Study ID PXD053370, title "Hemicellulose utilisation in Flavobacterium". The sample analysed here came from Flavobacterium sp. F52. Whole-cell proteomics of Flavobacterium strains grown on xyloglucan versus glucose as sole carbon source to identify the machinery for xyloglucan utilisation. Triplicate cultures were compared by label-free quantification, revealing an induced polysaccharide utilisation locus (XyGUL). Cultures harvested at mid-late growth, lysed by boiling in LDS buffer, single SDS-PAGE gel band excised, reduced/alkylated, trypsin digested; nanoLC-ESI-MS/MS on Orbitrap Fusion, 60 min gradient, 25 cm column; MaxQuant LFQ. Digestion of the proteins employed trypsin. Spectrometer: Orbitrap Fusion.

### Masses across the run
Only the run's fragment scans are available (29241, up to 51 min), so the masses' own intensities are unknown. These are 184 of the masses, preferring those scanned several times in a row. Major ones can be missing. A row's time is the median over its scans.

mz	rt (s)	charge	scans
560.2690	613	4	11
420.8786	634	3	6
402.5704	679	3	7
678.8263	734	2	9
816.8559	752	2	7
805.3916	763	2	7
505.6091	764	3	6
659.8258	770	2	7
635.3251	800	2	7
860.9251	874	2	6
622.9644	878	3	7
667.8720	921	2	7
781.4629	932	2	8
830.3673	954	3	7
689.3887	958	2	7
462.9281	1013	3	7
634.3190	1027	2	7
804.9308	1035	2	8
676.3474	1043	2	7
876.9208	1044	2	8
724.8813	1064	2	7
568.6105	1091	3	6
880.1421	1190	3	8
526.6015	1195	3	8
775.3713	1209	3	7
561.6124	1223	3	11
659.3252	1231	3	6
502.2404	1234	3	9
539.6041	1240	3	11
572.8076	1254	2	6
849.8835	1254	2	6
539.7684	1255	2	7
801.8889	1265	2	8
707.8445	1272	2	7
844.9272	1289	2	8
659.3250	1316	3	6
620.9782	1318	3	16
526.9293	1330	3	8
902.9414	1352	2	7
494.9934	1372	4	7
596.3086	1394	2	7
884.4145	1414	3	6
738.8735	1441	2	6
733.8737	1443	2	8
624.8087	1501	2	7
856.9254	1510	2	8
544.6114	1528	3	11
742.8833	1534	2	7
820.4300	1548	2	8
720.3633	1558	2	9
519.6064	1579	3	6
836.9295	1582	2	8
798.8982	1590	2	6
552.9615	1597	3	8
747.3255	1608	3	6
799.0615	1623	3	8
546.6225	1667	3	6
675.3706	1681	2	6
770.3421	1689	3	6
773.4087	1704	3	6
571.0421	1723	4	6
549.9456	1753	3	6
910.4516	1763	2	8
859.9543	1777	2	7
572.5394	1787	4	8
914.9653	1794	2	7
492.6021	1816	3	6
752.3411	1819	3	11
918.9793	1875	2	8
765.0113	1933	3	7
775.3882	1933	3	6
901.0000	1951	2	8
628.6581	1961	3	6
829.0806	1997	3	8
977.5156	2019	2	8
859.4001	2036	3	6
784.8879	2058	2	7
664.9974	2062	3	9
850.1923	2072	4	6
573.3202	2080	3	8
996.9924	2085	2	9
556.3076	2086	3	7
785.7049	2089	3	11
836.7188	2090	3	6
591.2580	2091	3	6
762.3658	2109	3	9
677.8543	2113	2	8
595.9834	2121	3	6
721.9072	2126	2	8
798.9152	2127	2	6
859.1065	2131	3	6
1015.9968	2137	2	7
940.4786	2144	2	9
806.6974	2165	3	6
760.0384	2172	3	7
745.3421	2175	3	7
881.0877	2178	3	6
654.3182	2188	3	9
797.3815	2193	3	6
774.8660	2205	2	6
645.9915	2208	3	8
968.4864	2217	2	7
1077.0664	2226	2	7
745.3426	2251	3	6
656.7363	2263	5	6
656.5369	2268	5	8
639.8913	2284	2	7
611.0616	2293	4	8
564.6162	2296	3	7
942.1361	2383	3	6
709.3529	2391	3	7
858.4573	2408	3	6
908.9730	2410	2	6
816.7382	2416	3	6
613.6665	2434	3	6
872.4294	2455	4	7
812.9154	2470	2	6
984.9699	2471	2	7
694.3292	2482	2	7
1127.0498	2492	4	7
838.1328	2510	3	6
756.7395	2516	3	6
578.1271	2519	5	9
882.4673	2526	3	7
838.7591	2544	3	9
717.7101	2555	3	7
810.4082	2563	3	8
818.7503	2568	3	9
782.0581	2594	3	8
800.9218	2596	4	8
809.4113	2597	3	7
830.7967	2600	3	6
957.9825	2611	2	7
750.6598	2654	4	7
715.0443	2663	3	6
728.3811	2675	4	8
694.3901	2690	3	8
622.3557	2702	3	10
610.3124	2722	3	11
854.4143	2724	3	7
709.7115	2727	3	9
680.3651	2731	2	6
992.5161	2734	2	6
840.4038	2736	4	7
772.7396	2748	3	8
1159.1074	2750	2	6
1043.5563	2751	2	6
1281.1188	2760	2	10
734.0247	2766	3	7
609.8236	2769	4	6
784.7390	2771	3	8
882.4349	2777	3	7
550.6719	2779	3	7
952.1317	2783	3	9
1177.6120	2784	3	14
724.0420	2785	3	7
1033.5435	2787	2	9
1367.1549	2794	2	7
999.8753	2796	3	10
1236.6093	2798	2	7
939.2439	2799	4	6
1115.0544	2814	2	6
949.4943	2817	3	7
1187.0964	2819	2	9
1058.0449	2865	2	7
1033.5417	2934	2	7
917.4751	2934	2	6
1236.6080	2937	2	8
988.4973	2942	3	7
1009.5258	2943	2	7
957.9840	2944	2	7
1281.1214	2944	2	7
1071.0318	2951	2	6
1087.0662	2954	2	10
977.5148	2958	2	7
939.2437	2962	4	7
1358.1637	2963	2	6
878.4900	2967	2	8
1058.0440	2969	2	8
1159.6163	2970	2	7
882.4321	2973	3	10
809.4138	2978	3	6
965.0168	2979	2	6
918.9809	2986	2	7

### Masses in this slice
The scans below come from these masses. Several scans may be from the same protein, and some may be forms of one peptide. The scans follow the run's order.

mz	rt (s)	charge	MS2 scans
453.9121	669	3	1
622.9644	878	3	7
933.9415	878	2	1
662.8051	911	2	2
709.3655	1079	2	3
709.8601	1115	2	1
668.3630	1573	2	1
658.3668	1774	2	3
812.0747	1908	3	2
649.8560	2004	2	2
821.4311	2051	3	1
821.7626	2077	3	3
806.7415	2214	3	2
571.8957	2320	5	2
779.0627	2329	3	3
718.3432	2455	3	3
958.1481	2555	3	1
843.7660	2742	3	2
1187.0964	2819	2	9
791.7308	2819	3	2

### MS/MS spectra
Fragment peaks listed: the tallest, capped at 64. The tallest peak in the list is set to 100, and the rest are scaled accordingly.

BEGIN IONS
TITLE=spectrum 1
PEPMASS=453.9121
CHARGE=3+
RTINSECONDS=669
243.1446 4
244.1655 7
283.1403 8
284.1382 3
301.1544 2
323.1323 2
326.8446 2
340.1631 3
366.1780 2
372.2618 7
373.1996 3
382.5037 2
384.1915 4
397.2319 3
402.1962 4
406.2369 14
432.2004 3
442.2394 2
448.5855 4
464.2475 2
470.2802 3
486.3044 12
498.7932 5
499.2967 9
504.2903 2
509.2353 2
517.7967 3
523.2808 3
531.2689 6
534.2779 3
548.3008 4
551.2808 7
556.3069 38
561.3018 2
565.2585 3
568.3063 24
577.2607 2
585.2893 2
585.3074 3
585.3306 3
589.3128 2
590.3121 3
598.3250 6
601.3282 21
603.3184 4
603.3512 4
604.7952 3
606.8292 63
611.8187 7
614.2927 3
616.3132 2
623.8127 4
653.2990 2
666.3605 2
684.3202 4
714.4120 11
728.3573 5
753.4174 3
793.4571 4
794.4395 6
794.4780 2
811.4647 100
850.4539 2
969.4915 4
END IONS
Top hit: FTDGKPIDNKPK, firm, 99%
Protein: DNA-3-methyladenine glycosylase I (NU08_3775, A0A444VUA5, Flavobacterium anhuiense)
Marked peaks: NK internal (243.1446), y2 (244.1655), y3 (372.2618), y7-H2O^2 (397.2319), TDGK internal (402.1962), y7^2 (406.2369), y8^2 (470.2802), y4 (486.3044), y9^2 (498.7932), y10^2 (556.3069), PIDNK internal (568.3063), y11-NH3^2 (598.3250), y5 (601.3282), y11^2 (606.8292), y6 (714.4120), y7-H2O (793.4571), y7-NH3 (794.4395), y7 (811.4647)

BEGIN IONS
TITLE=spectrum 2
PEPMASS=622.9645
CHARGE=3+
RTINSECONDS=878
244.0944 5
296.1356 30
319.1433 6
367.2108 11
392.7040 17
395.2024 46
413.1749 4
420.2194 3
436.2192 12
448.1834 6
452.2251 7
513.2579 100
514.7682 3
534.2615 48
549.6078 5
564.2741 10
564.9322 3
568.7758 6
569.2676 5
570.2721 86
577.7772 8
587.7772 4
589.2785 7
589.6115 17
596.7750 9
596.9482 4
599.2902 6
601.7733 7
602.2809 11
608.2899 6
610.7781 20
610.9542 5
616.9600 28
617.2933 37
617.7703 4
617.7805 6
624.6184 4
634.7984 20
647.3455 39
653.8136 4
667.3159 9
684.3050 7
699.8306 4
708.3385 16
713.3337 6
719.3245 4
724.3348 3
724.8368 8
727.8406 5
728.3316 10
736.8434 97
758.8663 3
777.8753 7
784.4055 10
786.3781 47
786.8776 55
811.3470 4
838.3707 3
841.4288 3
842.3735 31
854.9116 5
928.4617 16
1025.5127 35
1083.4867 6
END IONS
Top hit: TGHVGFNEPGSHINSGTR, firm, 99%
Protein: Glucosamine-6-phosphate deaminase (nagB, A0ABY0LSH6, Flavobacterium anhuiense)
Marked peaks: NE internal (244.0944), b3 (296.1356), a4 (367.2108), y7^2 (392.7040), b4 (395.2024), b8-NH3^2 (413.1749), y4 (420.2194), y8^2 (436.2192), GFNE internal (448.1834), b5 (452.2251), y10^2 (513.2579), y5 (534.2615), y11-H2O^2 (568.7758), y11-NH3^2 (569.2676), y16^3 (570.2721), y11^2 (577.7772), y17^3 (589.2785), b6 (599.2902), b12-H2O^2 (601.7733), b12^2 (610.7781), precursor-H2O^3 (616.9600), precursor-NH3^3 (617.2933), y12^2 (634.7984), y6 (647.3455), b13^2 (667.3159), y13-NH3^2 (699.8306), y13^2 (708.3385), b7 (713.3337), b14^2 (724.3348), y14-H2O^2 (727.8406), y14-NH3^2 (728.3316), y14^2 (736.8434), y15-NH3^2 (777.8753), y7 (784.4055), y15^2 (786.3781), y15^2 13C (786.8776), b17-NH3^2 (838.3707), b8 (842.3735), y16^2 (854.9116), y9 (928.4617), y10 (1025.5127), b11 (1083.4867)

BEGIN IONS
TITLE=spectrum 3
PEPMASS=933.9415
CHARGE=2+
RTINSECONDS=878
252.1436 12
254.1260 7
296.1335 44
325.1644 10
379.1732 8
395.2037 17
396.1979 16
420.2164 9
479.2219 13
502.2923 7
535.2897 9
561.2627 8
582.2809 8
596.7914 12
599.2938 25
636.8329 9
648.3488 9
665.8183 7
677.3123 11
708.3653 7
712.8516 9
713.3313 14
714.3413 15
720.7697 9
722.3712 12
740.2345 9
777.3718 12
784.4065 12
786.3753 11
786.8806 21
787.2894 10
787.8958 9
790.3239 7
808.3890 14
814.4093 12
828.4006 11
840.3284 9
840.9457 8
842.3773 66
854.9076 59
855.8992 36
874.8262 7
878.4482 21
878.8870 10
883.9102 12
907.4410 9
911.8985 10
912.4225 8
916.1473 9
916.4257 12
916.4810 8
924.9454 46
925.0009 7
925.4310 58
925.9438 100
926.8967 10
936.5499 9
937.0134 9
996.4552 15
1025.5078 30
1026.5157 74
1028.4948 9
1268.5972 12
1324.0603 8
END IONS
Same neutral mass as scan 2, in a different charge state and at about the same time. Recurring here: scan 2's b6, b7, b8, y4, y7, y10, y15^2 and y16^2.
Top hit: TGHVGFNEPGSHINSGTR, firm, 99%
Protein: Glucosamine-6-phosphate deaminase (nagB, A0ABY0LSH6, Flavobacterium anhuiense)
Marked peaks: b3 (296.1335), PGSH internal (379.1732), b4 (395.2037), y4 (420.2164), b6 (599.2938), b7 (713.3313), y15-H2O^2 (777.3718), y7 (784.4065), y15^2 (786.3753), b8 (842.3773), y16^2 (854.9076), precursor-H2O^2 (924.9454), precursor-NH3^2 (925.4310), b10 (996.4552), y10 (1025.5078), y12 (1268.5972)

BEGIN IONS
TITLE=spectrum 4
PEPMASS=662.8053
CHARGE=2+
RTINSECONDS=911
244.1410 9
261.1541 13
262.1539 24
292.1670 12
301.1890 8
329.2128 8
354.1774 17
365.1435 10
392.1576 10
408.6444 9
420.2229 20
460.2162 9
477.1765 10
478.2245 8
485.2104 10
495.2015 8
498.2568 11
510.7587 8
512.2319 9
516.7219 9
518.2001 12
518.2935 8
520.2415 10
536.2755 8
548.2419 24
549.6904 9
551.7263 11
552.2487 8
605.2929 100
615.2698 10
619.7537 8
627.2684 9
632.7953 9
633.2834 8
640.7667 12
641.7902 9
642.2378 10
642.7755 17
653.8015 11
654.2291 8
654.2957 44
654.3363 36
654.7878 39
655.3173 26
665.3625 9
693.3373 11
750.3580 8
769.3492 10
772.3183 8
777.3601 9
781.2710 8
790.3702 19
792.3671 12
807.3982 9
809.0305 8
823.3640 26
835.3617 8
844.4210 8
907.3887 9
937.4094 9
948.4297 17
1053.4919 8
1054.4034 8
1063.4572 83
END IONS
Top hit: DRVMFQGNDSR, firm, 99%
Protein: Glucosamine-6-phosphate deaminase (nagB, A0ABY0LSH6, Flavobacterium anhuiense)
Marked peaks: a2 (244.1410), y2 (262.1539), b3-NH3 (354.1774), b4-NH3 (485.2104), y5 (548.2419), y10^2 (605.2929), precursor-H2O^2 (653.8015), precursor-NH3^2 (654.2957), b6 (777.3601), y7 (823.3640), b8 (948.4297), y9 (1053.4919), b9 (1063.4572)

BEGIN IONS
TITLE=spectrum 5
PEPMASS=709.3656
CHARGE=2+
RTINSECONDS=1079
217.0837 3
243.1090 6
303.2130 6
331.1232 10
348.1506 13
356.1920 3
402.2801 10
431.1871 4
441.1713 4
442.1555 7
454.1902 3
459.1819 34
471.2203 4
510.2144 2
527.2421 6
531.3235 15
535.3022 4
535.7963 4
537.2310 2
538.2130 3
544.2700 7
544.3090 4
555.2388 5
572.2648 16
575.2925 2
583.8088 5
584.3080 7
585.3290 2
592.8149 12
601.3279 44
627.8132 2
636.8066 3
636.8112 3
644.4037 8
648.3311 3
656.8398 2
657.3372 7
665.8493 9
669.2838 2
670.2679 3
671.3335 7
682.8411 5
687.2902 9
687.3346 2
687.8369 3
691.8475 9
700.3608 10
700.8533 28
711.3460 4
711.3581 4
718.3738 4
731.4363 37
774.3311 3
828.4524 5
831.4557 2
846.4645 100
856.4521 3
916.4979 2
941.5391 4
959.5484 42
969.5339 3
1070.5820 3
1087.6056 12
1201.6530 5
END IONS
Top hit: SENQIDSLEVRK, firm, 99%
Protein: Glucosamine-6-phosphate deaminase (nagB, A0ABY0LSH6, Flavobacterium anhuiense)
Marked peaks: b2 (217.0837), NQ internal (243.1090), y2 (303.2130), b3 (331.1232), NQI internal (356.1920), y3 (402.2801), a4 (431.1871), b4-H2O (441.1713), b4-NH3 (442.1555), b4 (459.1819), NQID internal (471.2203), y4 (531.3235), y9-H2O^2 (535.3022), y9-NH3^2 (535.7963), a5 (544.2700), y9^2 (544.3090), b5-NH3 (555.2388), b5 (572.2648), y10-NH3^2 (592.8149), y10^2 (601.3279), y5 (644.4037), y11-H2O^2 (656.8398), y11-NH3^2 (657.3372), y11^2 (665.8493), b6-H2O (669.2838), b6-NH3 (670.2679), b6 (687.2902), precursor-H2O^2 (700.3608), precursor-NH3^2 (700.8533), y6 (731.4363), y7-H2O (828.4524), y7 (846.4645), y8-H2O (941.5391), y8 (959.5484), y9-NH3 (1070.5820), y9 (1087.6056), y10 (1201.6530)

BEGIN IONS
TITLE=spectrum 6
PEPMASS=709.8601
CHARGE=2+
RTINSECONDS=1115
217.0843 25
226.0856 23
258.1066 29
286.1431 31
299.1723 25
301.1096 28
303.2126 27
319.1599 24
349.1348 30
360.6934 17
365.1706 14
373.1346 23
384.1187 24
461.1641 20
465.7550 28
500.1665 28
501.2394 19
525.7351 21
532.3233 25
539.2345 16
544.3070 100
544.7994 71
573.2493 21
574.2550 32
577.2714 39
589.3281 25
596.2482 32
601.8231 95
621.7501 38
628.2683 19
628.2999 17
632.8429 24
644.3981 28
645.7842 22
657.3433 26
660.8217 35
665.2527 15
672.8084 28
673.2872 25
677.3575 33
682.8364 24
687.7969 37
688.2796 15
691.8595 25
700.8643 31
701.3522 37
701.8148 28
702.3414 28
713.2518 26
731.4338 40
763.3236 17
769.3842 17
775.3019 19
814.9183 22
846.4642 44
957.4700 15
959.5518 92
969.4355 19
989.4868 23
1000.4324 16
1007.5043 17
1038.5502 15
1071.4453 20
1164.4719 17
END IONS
Against scan 5, this peptide measures about 0.99 Da heavier. The peaks in common include scan 5's b2, y2, y5, y6, y7, y8 and y9^2. Shifted by that mass, divided by the ion's charge: that scan's b5 to 573.2493, b6 to 688.2796, y10^2 to 601.8231.
Top hit: SEN[Deamidated]QIDSLEVRK, good, 95%
Protein: Glucosamine-6-phosphate deaminase (nagB, A0ABY0LSH6, Flavobacterium anhuiense)
Marked peaks: b2 (217.0843), y2 (303.2126), EN[Deamidated]Q internal (373.1346), y9^2 (544.3070), b5 (573.2493), y10^2 (601.8231), b11-NH3^2 (628.2999), y5 (644.3981), y11-H2O^2 (657.3433), b6 (688.2796), precursor-H2O^2 (700.8643), precursor-NH3^2 (701.3522), y6 (731.4338), b7 (775.3019), y7 (846.4642), y8 (959.5518)

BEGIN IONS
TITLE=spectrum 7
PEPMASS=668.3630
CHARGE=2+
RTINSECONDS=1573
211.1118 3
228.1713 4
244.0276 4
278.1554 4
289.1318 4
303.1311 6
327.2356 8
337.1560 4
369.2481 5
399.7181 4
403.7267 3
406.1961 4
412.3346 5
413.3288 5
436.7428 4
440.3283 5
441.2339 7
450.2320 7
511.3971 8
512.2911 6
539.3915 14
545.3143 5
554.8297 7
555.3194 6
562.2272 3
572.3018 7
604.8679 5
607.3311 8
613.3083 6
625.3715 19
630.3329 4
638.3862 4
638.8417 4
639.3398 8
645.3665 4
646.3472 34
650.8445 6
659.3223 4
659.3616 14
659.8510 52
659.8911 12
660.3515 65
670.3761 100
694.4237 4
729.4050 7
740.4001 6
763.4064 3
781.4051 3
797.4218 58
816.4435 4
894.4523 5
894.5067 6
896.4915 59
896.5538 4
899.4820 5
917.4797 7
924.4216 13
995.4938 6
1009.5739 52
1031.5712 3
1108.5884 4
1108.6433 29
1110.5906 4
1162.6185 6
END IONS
Top hit: no confident match

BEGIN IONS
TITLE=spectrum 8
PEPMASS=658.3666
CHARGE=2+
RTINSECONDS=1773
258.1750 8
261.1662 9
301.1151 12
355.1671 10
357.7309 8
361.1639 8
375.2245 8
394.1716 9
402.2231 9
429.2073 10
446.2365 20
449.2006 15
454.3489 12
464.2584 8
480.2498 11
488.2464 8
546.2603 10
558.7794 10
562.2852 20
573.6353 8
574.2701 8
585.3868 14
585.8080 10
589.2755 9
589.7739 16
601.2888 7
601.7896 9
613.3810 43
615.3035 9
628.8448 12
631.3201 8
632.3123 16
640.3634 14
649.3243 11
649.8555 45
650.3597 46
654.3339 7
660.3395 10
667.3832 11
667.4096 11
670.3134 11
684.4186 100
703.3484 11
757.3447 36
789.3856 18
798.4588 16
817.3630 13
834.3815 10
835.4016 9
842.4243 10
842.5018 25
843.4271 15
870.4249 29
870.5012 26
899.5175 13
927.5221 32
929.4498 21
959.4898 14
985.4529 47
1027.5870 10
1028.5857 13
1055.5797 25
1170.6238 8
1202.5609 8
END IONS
Top hit: RIVLMAWGQNK, firm, 99%
Protein: Glucosamine-6-phosphate deaminase (nagB, A0ABY0LSH6, Flavobacterium anhuiense)
Marked peaks: y4-NH3 (429.2073), y4 (446.2365), b8^2 (464.2584), a5 (585.3868), b5 (613.3810), y5 (632.3123), precursor-NH3^2 (649.8555), precursor-NH3^2 13C (650.3597), b6-NH3 (667.3832), b6 (684.4186), y6 (703.3484), y7-NH3 (817.3630), y7 (834.3815), a7 (842.5018), b7 (870.5012), b8 (927.5221), a9 (1027.5870), a9 13C (1028.5857), b9 (1055.5797)

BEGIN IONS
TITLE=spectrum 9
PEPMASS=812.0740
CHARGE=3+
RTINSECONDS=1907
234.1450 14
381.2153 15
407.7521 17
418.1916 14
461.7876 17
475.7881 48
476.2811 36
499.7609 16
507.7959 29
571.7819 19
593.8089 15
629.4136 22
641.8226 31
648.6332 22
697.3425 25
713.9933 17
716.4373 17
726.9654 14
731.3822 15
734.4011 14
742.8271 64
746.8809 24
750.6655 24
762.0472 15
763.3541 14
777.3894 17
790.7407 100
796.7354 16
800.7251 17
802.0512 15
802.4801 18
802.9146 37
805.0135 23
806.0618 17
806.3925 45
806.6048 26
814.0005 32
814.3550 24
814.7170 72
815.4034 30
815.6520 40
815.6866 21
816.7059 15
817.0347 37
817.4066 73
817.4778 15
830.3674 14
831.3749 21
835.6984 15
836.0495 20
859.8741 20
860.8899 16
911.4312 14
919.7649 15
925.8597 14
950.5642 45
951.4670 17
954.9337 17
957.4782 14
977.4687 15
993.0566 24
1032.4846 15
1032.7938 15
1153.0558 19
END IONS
Top hit: RVILFSPHPDDDVISM[Oxidation]GGTFSK, good, 90%
Protein: Glucosamine-6-phosphate deaminase (nagB, A0ABY0LSH6, Flavobacterium anhuiense)
Marked peaks: y2 (234.1450), y3 (381.2153), b8^2 (475.7881), b5 (629.4136), b6 (716.4373), y14^2 (742.8271), precursor-CH4SO^3 (790.7407), b14^2 (802.9146), precursor-H2O^3 (806.0618), precursor-NH3^3 (806.3925), y8 (830.3674), y16^2 (859.8741), b16-NH3^2 (911.4312), b8 (950.5642)

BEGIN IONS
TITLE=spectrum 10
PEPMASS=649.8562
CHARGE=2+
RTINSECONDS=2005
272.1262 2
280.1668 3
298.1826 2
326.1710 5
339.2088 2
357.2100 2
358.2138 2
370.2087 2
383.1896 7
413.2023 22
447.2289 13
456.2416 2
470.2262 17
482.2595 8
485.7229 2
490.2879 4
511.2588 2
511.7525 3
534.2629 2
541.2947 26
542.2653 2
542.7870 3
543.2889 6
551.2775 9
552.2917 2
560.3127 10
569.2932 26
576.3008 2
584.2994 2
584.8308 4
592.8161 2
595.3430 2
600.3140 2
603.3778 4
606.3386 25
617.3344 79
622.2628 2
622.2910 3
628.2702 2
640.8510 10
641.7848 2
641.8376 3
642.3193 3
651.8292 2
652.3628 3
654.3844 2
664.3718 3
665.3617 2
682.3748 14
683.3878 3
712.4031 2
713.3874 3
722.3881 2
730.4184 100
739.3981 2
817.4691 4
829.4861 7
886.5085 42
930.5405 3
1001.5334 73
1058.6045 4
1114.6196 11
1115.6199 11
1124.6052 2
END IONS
Top hit: SPIDGVIGLSNAR, firm, 99%
Marked peaks: b3-H2O (280.1668), PID internal (326.1710), PIDG internal (383.1896), b4 (413.2023), y4 (447.2289), b5 (470.2262), PIDGV internal (482.2595), a6 (541.2947), y5-NH3 (543.2889), b6-H2O (551.2775), y5 (560.3127), b6 (569.2932), PIDGVI internal (595.3430), y6-NH3 (600.3140), y12^2 (606.3386), y6 (617.3344), precursor-H2O^2 (640.8510), a7 (654.3844), b7 (682.3748), y7-H2O (712.4031), y7-NH3 (713.3874), y7 (730.4184), b8 (739.3981), y8 (829.4861), y9 (886.5085), y10 (1001.5334), y11 (1114.6196), y11 13C (1115.6199)

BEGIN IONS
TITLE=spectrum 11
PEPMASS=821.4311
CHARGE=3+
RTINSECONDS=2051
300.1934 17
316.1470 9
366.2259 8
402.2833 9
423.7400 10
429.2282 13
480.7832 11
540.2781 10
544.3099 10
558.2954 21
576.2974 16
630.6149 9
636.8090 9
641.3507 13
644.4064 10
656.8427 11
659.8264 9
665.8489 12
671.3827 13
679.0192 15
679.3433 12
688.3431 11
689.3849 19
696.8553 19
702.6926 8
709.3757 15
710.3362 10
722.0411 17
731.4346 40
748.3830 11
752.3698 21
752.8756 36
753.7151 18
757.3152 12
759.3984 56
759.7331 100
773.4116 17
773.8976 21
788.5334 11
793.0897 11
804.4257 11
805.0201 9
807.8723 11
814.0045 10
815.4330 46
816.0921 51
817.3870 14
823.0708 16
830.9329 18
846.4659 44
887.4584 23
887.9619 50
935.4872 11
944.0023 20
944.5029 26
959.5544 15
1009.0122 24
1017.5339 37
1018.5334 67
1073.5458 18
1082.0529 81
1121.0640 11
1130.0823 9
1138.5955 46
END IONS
Compared with scan 5, this peptide measures about 1044.55 Da heavier. The peaks in common include that scan's y3, y5, y6, y7, y8, y9^2 and y11^2.
Top hit: SVIEFLNNKSENQIDSLEVRK, firm, 99%
Protein: Glucosamine-6-phosphate deaminase (nagB, A0ABY0LSH6, Flavobacterium anhuiense)
Marked peaks: b3 (300.1934), IDS internal (316.1470), y6^2 (366.2259), y3 (402.2833), y7^2 (423.7400), b4 (429.2282), y9^2 (544.3099), b5-H2O (558.2954), b5 (576.2974), y5 (644.4064), y11-H2O^2 (656.8427), y11^2 (665.8489), b6-H2O (671.3827), b12-H2O^2 (679.3433), b12^2 (688.3431), b6 (689.3849), y12^2 (709.3757), y6 (731.4346), b13^2 (752.3698), b13^2 13C (752.8756), y19^3 (759.3984), y19^3 13C (759.7331), y13^2 (773.4116), precursor-H2O^3 (815.4330), y7 (846.4659), y15^2 (887.4584), y16-NH3^2 (935.4872), y16^2 (944.0023), y16^2 13C (944.5029), y8 (959.5544), y17-NH3^2 (1009.0122), y17^2 (1017.5339), y18-NH3^2 (1073.5458), y18^2 (1082.0529), y19-NH3^2 (1130.0823), y19^2 (1138.5955)

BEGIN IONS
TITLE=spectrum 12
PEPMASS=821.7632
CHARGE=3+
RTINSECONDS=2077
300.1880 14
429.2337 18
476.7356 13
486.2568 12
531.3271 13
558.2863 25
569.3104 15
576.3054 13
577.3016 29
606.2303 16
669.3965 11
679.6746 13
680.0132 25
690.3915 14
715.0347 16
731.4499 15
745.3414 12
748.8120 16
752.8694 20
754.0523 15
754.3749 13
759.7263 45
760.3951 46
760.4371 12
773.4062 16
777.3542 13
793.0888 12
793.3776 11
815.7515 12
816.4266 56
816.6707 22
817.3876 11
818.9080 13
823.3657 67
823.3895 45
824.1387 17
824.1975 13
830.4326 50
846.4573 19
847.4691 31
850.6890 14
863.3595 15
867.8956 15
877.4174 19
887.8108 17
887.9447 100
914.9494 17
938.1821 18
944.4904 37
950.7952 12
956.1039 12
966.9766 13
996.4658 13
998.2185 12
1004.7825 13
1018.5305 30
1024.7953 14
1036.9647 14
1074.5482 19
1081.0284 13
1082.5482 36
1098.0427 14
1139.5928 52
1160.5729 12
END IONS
Against scan 11, the neutral mass is about 1.00 Da heavier. Shared peaks include that scan's b3, b4, b5, y6, y7 and y13^2. Shifted by that mass, divided by the ion's charge: that scan's b13^2 to 752.8694, y15^2 to 887.9447, y16^2 to 944.4904, y18^2 to 1082.5482, y19^3 to 759.7263.
Top hit: SVIEFLN[Deamidated]NKSENQIDSLEVRK, good, 90%; else SVIEFLNN[Deamidated]KSENQIDSLEVRK, speculative, 5%
Protein: Glucosamine-6-phosphate deaminase (nagB, A0ABY0LSH6, Flavobacterium anhuiense)
Marked peaks, assuming the first: b3 (300.1880), b4 (429.2337), y4 (531.3271), b5-H2O (558.2863), b5 (576.3054), y6 (731.4499), b13^2 (752.8694), y19^3 (759.7263), y13^2 (773.4062), precursor-H2O^3 (815.7515), y14^2 (830.4326), y7 (846.4573), y15^2 (887.9447), y16^2 (944.4904), b17^2 (966.9766), b19^2 (1081.0284), y18^2 (1082.5482)

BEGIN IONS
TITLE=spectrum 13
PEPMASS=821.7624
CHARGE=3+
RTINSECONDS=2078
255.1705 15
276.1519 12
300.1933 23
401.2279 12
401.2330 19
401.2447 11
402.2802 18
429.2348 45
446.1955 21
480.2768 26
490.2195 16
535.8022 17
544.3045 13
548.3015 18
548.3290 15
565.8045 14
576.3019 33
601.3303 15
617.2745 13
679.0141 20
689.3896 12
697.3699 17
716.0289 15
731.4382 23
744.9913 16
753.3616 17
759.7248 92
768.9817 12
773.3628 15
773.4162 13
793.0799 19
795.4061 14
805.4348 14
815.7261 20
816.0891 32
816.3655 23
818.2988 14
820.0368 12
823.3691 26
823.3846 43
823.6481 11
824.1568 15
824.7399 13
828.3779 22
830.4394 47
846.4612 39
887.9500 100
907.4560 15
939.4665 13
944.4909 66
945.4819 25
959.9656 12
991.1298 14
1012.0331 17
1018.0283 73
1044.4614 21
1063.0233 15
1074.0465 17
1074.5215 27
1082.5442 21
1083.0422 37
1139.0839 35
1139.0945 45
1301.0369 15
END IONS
The same precursor as scan 12 and at about the same time. The peaks in common include scan 12's y6, y7, y13^2, y14^2, y15^2, y16^2, y18^2 and y19^3.
Top hit: SVIEFLN[Deamidated]NKSENQIDSLEVRK, good, 90%; else SVIEFLNN[Deamidated]KSENQIDSLEVRK, speculative, 5%
Protein: Glucosamine-6-phosphate deaminase (nagB, A0ABY0LSH6, Flavobacterium anhuiense)
Marked peaks, assuming the first: b3 (300.1933), y3 (402.2802), b4 (429.2348), y8^2 (480.2768), y9-NH3^2 (535.8022), y9^2 (544.3045), b5 (576.3019), y10^2 (601.3303), b6 (689.3896), y6 (731.4382), y19^3 (759.7248), y13^2 (773.4162), precursor-NH3^3 (816.0891), y14^2 (830.4394), y7 (846.4612), y15^2 (887.9500), y16^2 (944.4909), y17^2 (1018.0283), y18-NH3^2 (1074.0465), y18^2 (1082.5442), y18^2 13C (1083.0422), y19^2 (1139.0945)

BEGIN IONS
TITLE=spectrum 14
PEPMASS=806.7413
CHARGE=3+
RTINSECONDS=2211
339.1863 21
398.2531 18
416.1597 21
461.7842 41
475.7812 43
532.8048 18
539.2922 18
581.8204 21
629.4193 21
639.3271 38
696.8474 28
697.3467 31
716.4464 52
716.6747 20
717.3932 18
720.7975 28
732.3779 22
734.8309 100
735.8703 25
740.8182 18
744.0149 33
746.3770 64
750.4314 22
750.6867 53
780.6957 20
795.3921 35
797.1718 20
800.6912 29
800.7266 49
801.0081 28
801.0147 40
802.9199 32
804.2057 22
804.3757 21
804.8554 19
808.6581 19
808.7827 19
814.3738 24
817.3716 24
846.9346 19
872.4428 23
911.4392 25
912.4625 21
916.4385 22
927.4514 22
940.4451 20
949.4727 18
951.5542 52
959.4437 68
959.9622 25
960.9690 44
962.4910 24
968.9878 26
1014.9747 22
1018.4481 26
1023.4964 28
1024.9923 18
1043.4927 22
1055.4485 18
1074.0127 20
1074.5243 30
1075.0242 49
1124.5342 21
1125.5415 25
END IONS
Relative to scan 9, the neutral mass is about 16.00 Da lighter. Recurring here: that scan's b5, b6, b8^2 and b14^2. Moved by the same mass, divided by the ion's charge: that scan's y8 to 814.3738, y14^2 to 734.8309.
Top hit: RVILFSPHPDDDVISMGGTFSK, good, 90%
Protein: Glucosamine-6-phosphate deaminase (nagB, A0ABY0LSH6, Flavobacterium anhuiense)
Marked peaks: b7-H2O^2 (398.2531), b8^2 (475.7812), y5 (539.2922), b10^2 (581.8204), b5 (629.4193), b11^2 (639.3271), b12^2 (696.8474), b12^2 13C (697.3467), b6 (716.4464), y14^2 (734.8309), b13^2 (746.3770), precursor-H2O^3 (800.7266), b14^2 (802.9199), y8 (814.3738), y9 (927.4514), b18-H2O^2 (959.9622), b18^2 (968.9878), y11-NH3 (1124.5342), y11-NH3 13C (1125.5415)

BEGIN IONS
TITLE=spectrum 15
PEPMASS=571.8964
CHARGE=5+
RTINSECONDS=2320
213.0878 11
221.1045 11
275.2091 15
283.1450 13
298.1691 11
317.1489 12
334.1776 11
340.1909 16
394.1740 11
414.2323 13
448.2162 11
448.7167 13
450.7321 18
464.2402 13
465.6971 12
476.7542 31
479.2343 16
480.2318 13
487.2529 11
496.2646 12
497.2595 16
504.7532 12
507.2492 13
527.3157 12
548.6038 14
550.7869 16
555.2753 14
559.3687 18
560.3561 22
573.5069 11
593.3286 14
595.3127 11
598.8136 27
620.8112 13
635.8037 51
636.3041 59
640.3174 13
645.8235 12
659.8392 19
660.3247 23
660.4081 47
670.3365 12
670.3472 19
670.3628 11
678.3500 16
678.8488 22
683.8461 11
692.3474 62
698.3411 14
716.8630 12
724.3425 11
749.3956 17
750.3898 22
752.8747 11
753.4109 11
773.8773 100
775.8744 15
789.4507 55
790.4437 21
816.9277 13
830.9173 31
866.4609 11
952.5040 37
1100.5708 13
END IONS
Top hit: YIGLKDENTHFLDLPFYETGQVKK, good, 90%
Protein: Glucosamine-6-phosphate deaminase (nagB, A0ABY0LSH6, Flavobacterium anhuiense)
Marked peaks: y2 (275.2091), b3 (334.1776), GLKD internal (414.2323), y8^2 (476.7542), y10^2 (598.8136), y6 (660.4081), b13^2 (773.8773), y7 (789.4507), y8 (952.5040)

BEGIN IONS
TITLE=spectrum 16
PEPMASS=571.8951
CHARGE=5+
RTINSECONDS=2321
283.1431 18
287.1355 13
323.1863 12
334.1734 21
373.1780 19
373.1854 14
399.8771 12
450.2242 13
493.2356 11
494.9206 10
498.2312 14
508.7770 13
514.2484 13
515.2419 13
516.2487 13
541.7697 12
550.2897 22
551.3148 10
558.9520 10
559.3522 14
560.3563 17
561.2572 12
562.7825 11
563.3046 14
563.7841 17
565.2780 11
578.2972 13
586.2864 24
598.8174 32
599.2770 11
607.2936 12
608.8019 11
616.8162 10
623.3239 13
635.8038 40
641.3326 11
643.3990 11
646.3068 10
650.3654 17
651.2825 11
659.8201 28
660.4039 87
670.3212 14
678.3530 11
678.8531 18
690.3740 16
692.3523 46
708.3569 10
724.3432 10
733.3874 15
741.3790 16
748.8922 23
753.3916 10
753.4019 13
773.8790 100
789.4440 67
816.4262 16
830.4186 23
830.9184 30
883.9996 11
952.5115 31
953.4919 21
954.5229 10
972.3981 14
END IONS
Same precursor as scan 15 and at about the same time. The peaks in common include that scan's b3, b13^2, y6, y7, y8 and y10^2.
Top hit: YIGLKDENTHFLDLPFYETGQVKK, good, 90%
Protein: Glucosamine-6-phosphate deaminase (nagB, A0ABY0LSH6, Flavobacterium anhuiense)
Marked peaks: TGQ internal (287.1355), b3 (334.1734), b13^3 (516.2487), y9-NH3^2 (541.7697), y9^2 (550.2897), y5 (559.3522), b10^2 (586.2864), y10^2 (598.8174), b11^2 (659.8201), y6 (660.4039), b6 (690.3740), b13^2 (773.8790), y7 (789.4440), b14^2 (830.4186), b14^2 13C (830.9184), y8 (952.5115), y16-NH3^2 (953.4919)

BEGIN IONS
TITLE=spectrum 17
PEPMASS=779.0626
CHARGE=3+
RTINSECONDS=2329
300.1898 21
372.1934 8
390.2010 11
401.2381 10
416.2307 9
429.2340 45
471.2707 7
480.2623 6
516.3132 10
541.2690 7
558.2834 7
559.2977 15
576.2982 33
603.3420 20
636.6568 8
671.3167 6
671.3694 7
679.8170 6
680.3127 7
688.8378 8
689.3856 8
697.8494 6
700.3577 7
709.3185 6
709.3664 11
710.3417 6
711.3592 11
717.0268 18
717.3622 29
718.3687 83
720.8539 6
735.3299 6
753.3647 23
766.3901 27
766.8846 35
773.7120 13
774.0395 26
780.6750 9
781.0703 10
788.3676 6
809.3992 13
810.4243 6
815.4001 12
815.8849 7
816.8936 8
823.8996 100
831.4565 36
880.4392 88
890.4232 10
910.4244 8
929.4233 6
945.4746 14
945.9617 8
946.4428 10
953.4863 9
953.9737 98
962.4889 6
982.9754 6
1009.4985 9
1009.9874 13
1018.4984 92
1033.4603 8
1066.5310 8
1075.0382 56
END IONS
Compared with scan 13, this peptide measures about 128.10 Da lighter. Recurring here: scan 13's b3, b4, b5 and b6. Moved by the same mass, divided by the ion's charge: scan 13's y6 to 603.3420 (y5 here), y7 to 718.3687 (y6 here), y8^2 to 416.2307 (y7^2 here), y9^2 to 480.2623 (y8^2 here), y13^2 to 709.3664 (y12^2 here).
Top hit: SVIEFLN[Deamidated]NKSENQIDSLEVR, fair, 65%; else SVIEFLNN[Deamidated]KSENQIDSLEVR, speculative, 30%
Protein: Glucosamine-6-phosphate deaminase (nagB, A0ABY0LSH6, Flavobacterium anhuiense)
Marked peaks, assuming the first: b3 (300.1898), IEF-H2O internal (372.1934), IEF internal (390.2010), a4 (401.2381), y7^2 (416.2307), b4 (429.2340), y8^2 (480.2623), y4 (516.3132), b5-H2O (558.2834), b5 (576.2982), y5 (603.3420), b6-H2O (671.3694), b12-NH3^2 (680.3127), b12^2 (688.8378), b6 (689.3856), y6-H2O (700.3577), y12^2 (709.3664), y18^3 (717.0268), y18^3 13C (717.3622), y6 (718.3687), y13^2 (766.3901), b14^2 (809.3992), y14-NH3^2 (815.4001), y14^2 (823.8996), y7 (831.4565), y15^2 (880.4392), b16^2 (910.4244), y16-NH3^2 (945.4746), y16^2 (953.9737), y17-H2O^2 (1009.4985), y17-NH3^2 (1009.9874), y17^2 (1018.4984), y18-NH3^2 (1066.5310), y18^2 (1075.0382)

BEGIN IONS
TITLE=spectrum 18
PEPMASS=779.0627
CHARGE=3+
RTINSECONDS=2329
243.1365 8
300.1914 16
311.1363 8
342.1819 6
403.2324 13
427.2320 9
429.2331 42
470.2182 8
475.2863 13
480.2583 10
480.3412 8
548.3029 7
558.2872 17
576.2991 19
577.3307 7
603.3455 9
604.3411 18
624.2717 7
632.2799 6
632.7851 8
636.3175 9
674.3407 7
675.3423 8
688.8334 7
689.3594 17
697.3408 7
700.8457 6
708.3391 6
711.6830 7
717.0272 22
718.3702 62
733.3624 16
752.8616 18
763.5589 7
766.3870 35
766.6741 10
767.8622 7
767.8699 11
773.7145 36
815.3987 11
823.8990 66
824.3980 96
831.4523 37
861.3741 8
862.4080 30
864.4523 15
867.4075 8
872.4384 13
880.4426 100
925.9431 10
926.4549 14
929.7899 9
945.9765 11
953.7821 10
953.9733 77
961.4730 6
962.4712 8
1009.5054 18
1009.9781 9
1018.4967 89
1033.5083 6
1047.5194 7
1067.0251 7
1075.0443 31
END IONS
Compared with scan 13, the neutral mass is about 128.10 Da lighter. Recurring here: scan 13's b3, b4 and b5. Moved by the same mass, divided by the ion's charge: scan 13's y6 to 603.3455 (y5 here), y7 to 718.3702 (y6 here), y9^2 to 480.2583 (y8^2 here), y14^2 to 766.3870 (y13^2 here), y15^2 to 823.8990 (y14^2 here).
Top hit: SVIEFLN[Deamidated]NKSENQIDSLEVR, good, 85%; else SVIEFLNN[Deamidated]KSENQIDSLEVR, speculative, 5%
Protein: Glucosamine-6-phosphate deaminase (nagB, A0ABY0LSH6, Flavobacterium anhuiense)
Marked peaks, assuming the first: b3 (300.1914), y3 (403.2324), b4 (429.2331), y8^2 (480.2583), a5 (548.3029), b5-H2O (558.2872), b5 (576.2991), y5 (603.3455), y11-H2O^2 (636.3175), b12^2 (688.8334), y12-NH3^2 (700.8457), y18^3 (717.0272), y6 (718.3702), b13^2 (752.8616), y13^2 (766.3870), y14-NH3^2 (815.3987), y14^2 (823.8990), y14^2 13C (824.3980), y7 (831.4523), y15^2 (880.4426), y16^2 (953.9733), y17-H2O^2 (1009.5054), y17-NH3^2 (1009.9781), y17^2 (1018.4967), y18^2 (1075.0443)

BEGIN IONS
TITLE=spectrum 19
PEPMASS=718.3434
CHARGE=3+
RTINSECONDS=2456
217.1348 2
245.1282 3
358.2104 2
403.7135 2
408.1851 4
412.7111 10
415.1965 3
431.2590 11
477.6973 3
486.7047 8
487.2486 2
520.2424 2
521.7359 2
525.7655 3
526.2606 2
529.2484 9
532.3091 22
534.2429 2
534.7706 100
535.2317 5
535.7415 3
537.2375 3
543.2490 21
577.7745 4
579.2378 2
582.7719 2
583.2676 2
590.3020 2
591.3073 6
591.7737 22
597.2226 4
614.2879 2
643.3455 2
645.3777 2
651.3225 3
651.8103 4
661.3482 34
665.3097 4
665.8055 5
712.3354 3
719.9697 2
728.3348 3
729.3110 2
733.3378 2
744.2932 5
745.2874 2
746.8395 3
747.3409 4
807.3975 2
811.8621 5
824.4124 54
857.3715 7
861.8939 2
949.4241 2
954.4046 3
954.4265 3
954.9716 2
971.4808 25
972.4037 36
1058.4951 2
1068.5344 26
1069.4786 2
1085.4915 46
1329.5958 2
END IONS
Top hit: DENTHFLDLPFYETGQVK, firm, 99%
Protein: Glucosamine-6-phosphate deaminase (nagB, A0ABY0LSH6, Flavobacterium anhuiense)
Marked peaks: PF-CO internal (217.1348), PF internal (245.1282), LPF internal (358.2104), y7^2 (412.7111), y4 (431.2590), b8-H2O^2 (477.6973), b8^2 (486.7047), y9-H2O^2 (525.7655), y9-NH3^2 (526.2606), y5 (532.3091), b9-H2O^2 (534.2429), y9^2 (534.7706), b9^2 (543.2490), b10-H2O^2 (582.7719), b10-NH3^2 (583.2676), y10^2 (591.3073), b10^2 (591.7737), b5 (597.2226), y6-H2O (643.3455), y6 (661.3482), b11^2 (665.3097), b11^2 13C (665.8055), precursor-H2O^3 (712.3354), b6 (744.2932), b12^2 (746.8395), b12^2 13C (747.3409), y7-NH3 (807.3975), y7 (824.4124), b7 (857.3715), b14^2 (861.8939), b8-H2O (954.4046), b16^2 (954.4265), y16^2 (954.9716), y8 (971.4808), b8 (972.4037), y9 (1068.5344), b9 (1085.4915), b11 (1329.5958)

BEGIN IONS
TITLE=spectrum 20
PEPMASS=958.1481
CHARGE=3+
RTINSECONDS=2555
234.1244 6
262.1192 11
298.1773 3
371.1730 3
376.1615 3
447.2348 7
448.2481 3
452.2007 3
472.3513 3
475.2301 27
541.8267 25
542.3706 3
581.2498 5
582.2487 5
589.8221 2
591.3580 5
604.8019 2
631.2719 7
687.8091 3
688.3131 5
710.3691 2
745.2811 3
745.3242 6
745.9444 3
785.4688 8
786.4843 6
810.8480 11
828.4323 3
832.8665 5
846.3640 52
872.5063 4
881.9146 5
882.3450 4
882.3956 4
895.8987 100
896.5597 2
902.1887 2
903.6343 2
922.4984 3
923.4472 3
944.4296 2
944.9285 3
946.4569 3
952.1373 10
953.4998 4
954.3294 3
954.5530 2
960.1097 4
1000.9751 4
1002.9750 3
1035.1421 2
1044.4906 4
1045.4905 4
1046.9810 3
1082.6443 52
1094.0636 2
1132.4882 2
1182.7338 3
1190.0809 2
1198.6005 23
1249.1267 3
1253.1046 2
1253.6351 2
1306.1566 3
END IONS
Top hit: GAWHEWDIHEIDMAVPLSPSEVLLK, firm, 99%
Protein: Glucosamine-6-phosphate deaminase (nagB, A0ABY0LSH6, Flavobacterium anhuiense)
Marked peaks: PLS internal (298.1773), b4 (452.2007), y4 (472.3513), y10^2 (541.8267), b5 (581.2498), y11^2 (591.3580), b10^2 (631.2719), b11^2 (687.8091), b11^2 13C (688.3131), b12^2 (745.3242), y7 (785.4688), b13^2 (810.8480), b14^2 (846.3640), y8 (872.5063), b7 (882.3450), b15^2 (895.8987), b16^2 (944.4296), b16^2 13C (944.9285), precursor-H2O^3 (952.1373), b17^2 (1000.9751), b18^2 (1044.4906), y10 (1082.6443), b9 (1132.4882)

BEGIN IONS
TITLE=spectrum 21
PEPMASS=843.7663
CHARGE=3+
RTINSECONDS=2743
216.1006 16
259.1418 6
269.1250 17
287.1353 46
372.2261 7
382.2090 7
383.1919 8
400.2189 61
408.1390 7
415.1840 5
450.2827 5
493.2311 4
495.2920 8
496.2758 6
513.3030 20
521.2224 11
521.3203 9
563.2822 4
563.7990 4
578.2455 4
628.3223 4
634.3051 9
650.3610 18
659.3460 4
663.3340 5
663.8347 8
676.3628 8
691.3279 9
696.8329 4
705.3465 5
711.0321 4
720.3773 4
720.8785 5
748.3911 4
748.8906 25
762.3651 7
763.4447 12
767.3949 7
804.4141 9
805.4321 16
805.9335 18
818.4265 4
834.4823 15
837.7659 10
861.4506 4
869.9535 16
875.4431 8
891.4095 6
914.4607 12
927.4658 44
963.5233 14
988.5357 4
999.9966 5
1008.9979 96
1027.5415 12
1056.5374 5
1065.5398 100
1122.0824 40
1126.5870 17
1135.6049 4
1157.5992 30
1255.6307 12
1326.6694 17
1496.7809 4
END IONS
Top hit: NTAILYDELGLAEYEAIEAFKR, firm, 99%
Protein: Glucosamine-6-phosphate deaminase (nagB, A0ABY0LSH6, Flavobacterium anhuiense)
Marked peaks: b2 (216.1006), a3 (259.1418), b3-H2O (269.1250), b3 (287.1353), a4 (372.2261), b4-H2O (382.2090), b4-NH3 (383.1919), b4 (400.2189), YDE internal (408.1390), DELG internal (415.1840), y3 (450.2827), b5-H2O (495.2920), b5-NH3 (496.2758), b5 (513.3030), LYDE internal (521.2224), y4 (521.3203), y9^2 (563.7990), y10^2 (628.3223), y5 (650.3610), b6-NH3 (659.3460), y11^2 (663.8347), b6 (676.3628), y12^2 (720.3773), y12^2 13C (720.8785), y19^3 (748.3911), y13^2 (748.8906), y6 (763.4447), y14^2 (805.4321), y14^2 13C (805.9335), y7 (834.4823), precursor-H2O^3 (837.7659), y15^2 (869.9535), y16^2 (927.4658), y8 (963.5233), y17-H2O^2 (999.9966), y17^2 (1008.9979), y18-H2O^2 (1056.5374), y18^2 (1065.5398), y19^2 (1122.0824), y9 (1126.5870), y20^2 (1157.5992), y10 (1255.6307), y11 (1326.6694), y13 (1496.7809)

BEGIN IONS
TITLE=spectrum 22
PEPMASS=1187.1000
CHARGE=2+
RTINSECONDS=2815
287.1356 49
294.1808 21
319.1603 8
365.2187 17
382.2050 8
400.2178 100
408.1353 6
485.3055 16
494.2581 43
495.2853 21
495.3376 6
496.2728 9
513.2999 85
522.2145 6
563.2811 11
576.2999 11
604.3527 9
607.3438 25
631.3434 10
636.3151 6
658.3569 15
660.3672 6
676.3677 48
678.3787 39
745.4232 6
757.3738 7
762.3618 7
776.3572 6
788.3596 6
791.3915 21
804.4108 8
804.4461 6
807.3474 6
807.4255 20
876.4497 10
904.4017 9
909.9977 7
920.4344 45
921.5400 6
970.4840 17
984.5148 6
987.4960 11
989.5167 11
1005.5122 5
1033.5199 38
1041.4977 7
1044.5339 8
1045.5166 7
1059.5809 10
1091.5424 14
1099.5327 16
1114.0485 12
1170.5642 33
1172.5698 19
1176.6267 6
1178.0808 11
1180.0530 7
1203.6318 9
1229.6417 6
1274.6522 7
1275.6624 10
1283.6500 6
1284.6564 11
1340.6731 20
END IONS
Relative to scan 21, the neutral mass is about 156.09 Da lighter. Recurring here: scan 21's b3, b4, b5 and b6. Moved by the same mass: that scan's y4 to 365.2187 (y3 here), y5 to 494.2581 (y4 here), y6 to 607.3438 (y5 here), y7 to 678.3787 (y6 here), y8 to 807.4255 (y7 here).
Top hit: NTAILYDELGLAEYEAIEAFK, firm, 99%
Protein: Glucosamine-6-phosphate deaminase (nagB, A0ABY0LSH6, Flavobacterium anhuiense)
Marked peaks: b3 (287.1356), y2 (294.1808), y3 (365.2187), b4-H2O (382.2050), b4 (400.2178), a5 (485.3055), y4 (494.2581), b5-H2O (495.2853), b5-NH3 (496.2728), b5 (513.2999), y5 (607.3438), b6-H2O (658.3569), y6-H2O (660.3672), b6 (676.3677), y6 (678.3787), b7 (791.3915), y7 (807.4255), b8 (920.4344), y8 (970.4840), y17^2 (987.4960), b9 (1033.5199), y9 (1099.5327), y10 (1170.5642), precursor-H2O^2 (1178.0808), b11 (1203.6318), b12 (1274.6522), b12 13C (1275.6624), y11 (1283.6500), y12 (1340.6731)

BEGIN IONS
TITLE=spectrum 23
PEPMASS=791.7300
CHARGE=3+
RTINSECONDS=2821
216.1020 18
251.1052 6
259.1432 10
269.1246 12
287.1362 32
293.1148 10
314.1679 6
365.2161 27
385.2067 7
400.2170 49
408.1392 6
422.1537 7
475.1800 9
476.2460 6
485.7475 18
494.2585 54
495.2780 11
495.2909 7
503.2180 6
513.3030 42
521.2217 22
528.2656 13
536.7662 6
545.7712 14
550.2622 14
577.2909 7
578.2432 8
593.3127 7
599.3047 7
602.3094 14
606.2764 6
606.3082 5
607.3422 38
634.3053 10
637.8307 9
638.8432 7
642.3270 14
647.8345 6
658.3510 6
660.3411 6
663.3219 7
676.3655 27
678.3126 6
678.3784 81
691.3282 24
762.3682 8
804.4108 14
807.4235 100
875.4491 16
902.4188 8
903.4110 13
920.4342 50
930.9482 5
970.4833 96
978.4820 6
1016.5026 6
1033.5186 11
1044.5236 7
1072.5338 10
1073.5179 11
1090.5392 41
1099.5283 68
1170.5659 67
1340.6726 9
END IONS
The same neutral mass as scan 22, in a different charge state and at about the same time. Recurring here: that scan's y4, y5, y6, y7, y8, y9, y10 and y12.
Top hit: NTAILYDELGLAEYEAIEAFK, firm, 99%
Protein: Glucosamine-6-phosphate deaminase (nagB, A0ABY0LSH6, Flavobacterium anhuiense)
Marked peaks: a3 (259.1432), b3-H2O (269.1246), b3 (287.1362), EY internal (293.1148), LAE internal (314.1679), y3 (365.2161), AIEA internal (385.2067), b4 (400.2170), YDE internal (408.1392), EYE internal (422.1537), y4-H2O (476.2460), y8^2 (485.7475), y4 (494.2585), b5-H2O (495.2909), b5 (513.3030), LYDE internal (521.2217), y9^2 (550.2622), y5 (607.3422), y11^2 (642.3270), b6-H2O (658.3510), b6 (676.3655), y6 (678.3784), y7 (807.4235), b8-H2O (902.4188), b8-NH3 (903.4110), b8 (920.4342), y16^2 (930.9482), y8 (970.4833), y17-H2O^2 (978.4820), b9-NH3 (1016.5026), b9 (1033.5186), b10-H2O (1072.5338), b10-NH3 (1073.5179), b10 (1090.5392), y9 (1099.5283), y10 (1170.5659), y12 (1340.6726)

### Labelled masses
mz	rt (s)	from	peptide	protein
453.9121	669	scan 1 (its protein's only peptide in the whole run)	FTDGKPIDNKPK	DNA-3-methyladenine glycosylase I (A0A444VUA5) (rests on one peptide)
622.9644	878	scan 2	TGHVGFNEPGSHINSGTR	nagB
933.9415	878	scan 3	TGHVGFNEPGSHINSGTR	nagB
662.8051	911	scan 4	DRVMFQGNDSR	nagB
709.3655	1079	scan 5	SENQIDSLEVRK	nagB
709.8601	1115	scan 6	SEN[Deamidated]QIDSLEVRK	nagB
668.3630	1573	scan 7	unknown	-
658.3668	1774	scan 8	RIVLMAWGQNK	nagB
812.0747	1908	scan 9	RVILFSPHPDDDVISM[Oxidation]GGTFSK	nagB
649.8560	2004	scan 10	SPIDGVIGLSNAR	-
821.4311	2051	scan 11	SVIEFLNNKSENQIDSLEVRK	nagB
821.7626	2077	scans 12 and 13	SVIEFLN[Deamidated]NKSENQIDSLEVRK (site uncertain)	nagB
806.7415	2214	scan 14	RVILFSPHPDDDVISMGGTFSK	nagB
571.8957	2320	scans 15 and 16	YIGLKDENTHFLDLPFYETGQVKK	nagB
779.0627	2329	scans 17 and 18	SVIEFLN[Deamidated]NKSENQIDSLEVR (site uncertain)	nagB
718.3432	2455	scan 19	DENTHFLDLPFYETGQVK	nagB
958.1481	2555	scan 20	GAWHEWDIHEIDMAVPLSPSEVLLK	nagB
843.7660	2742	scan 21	NTAILYDELGLAEYEAIEAFKR	nagB
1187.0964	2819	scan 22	NTAILYDELGLAEYEAIEAFK	nagB
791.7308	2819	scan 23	NTAILYDELGLAEYEAIEAFK	nagB

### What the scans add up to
- Scans 2, 3, 4, 5, 6, 8, 9, 11, 12, 13, 14, 15, 16, 17, 18, 19, 20, 21, 22 and 23: 12 peptides of Glucosamine-6-phosphate deaminase (nagB, A0ABY0LSH6, Flavobacterium anhuiense). These scans cover residues 168-185, 224-234, 370-391, 438-458, 474-497, 563-587, 599-609 and 621-642 of its 645 residues.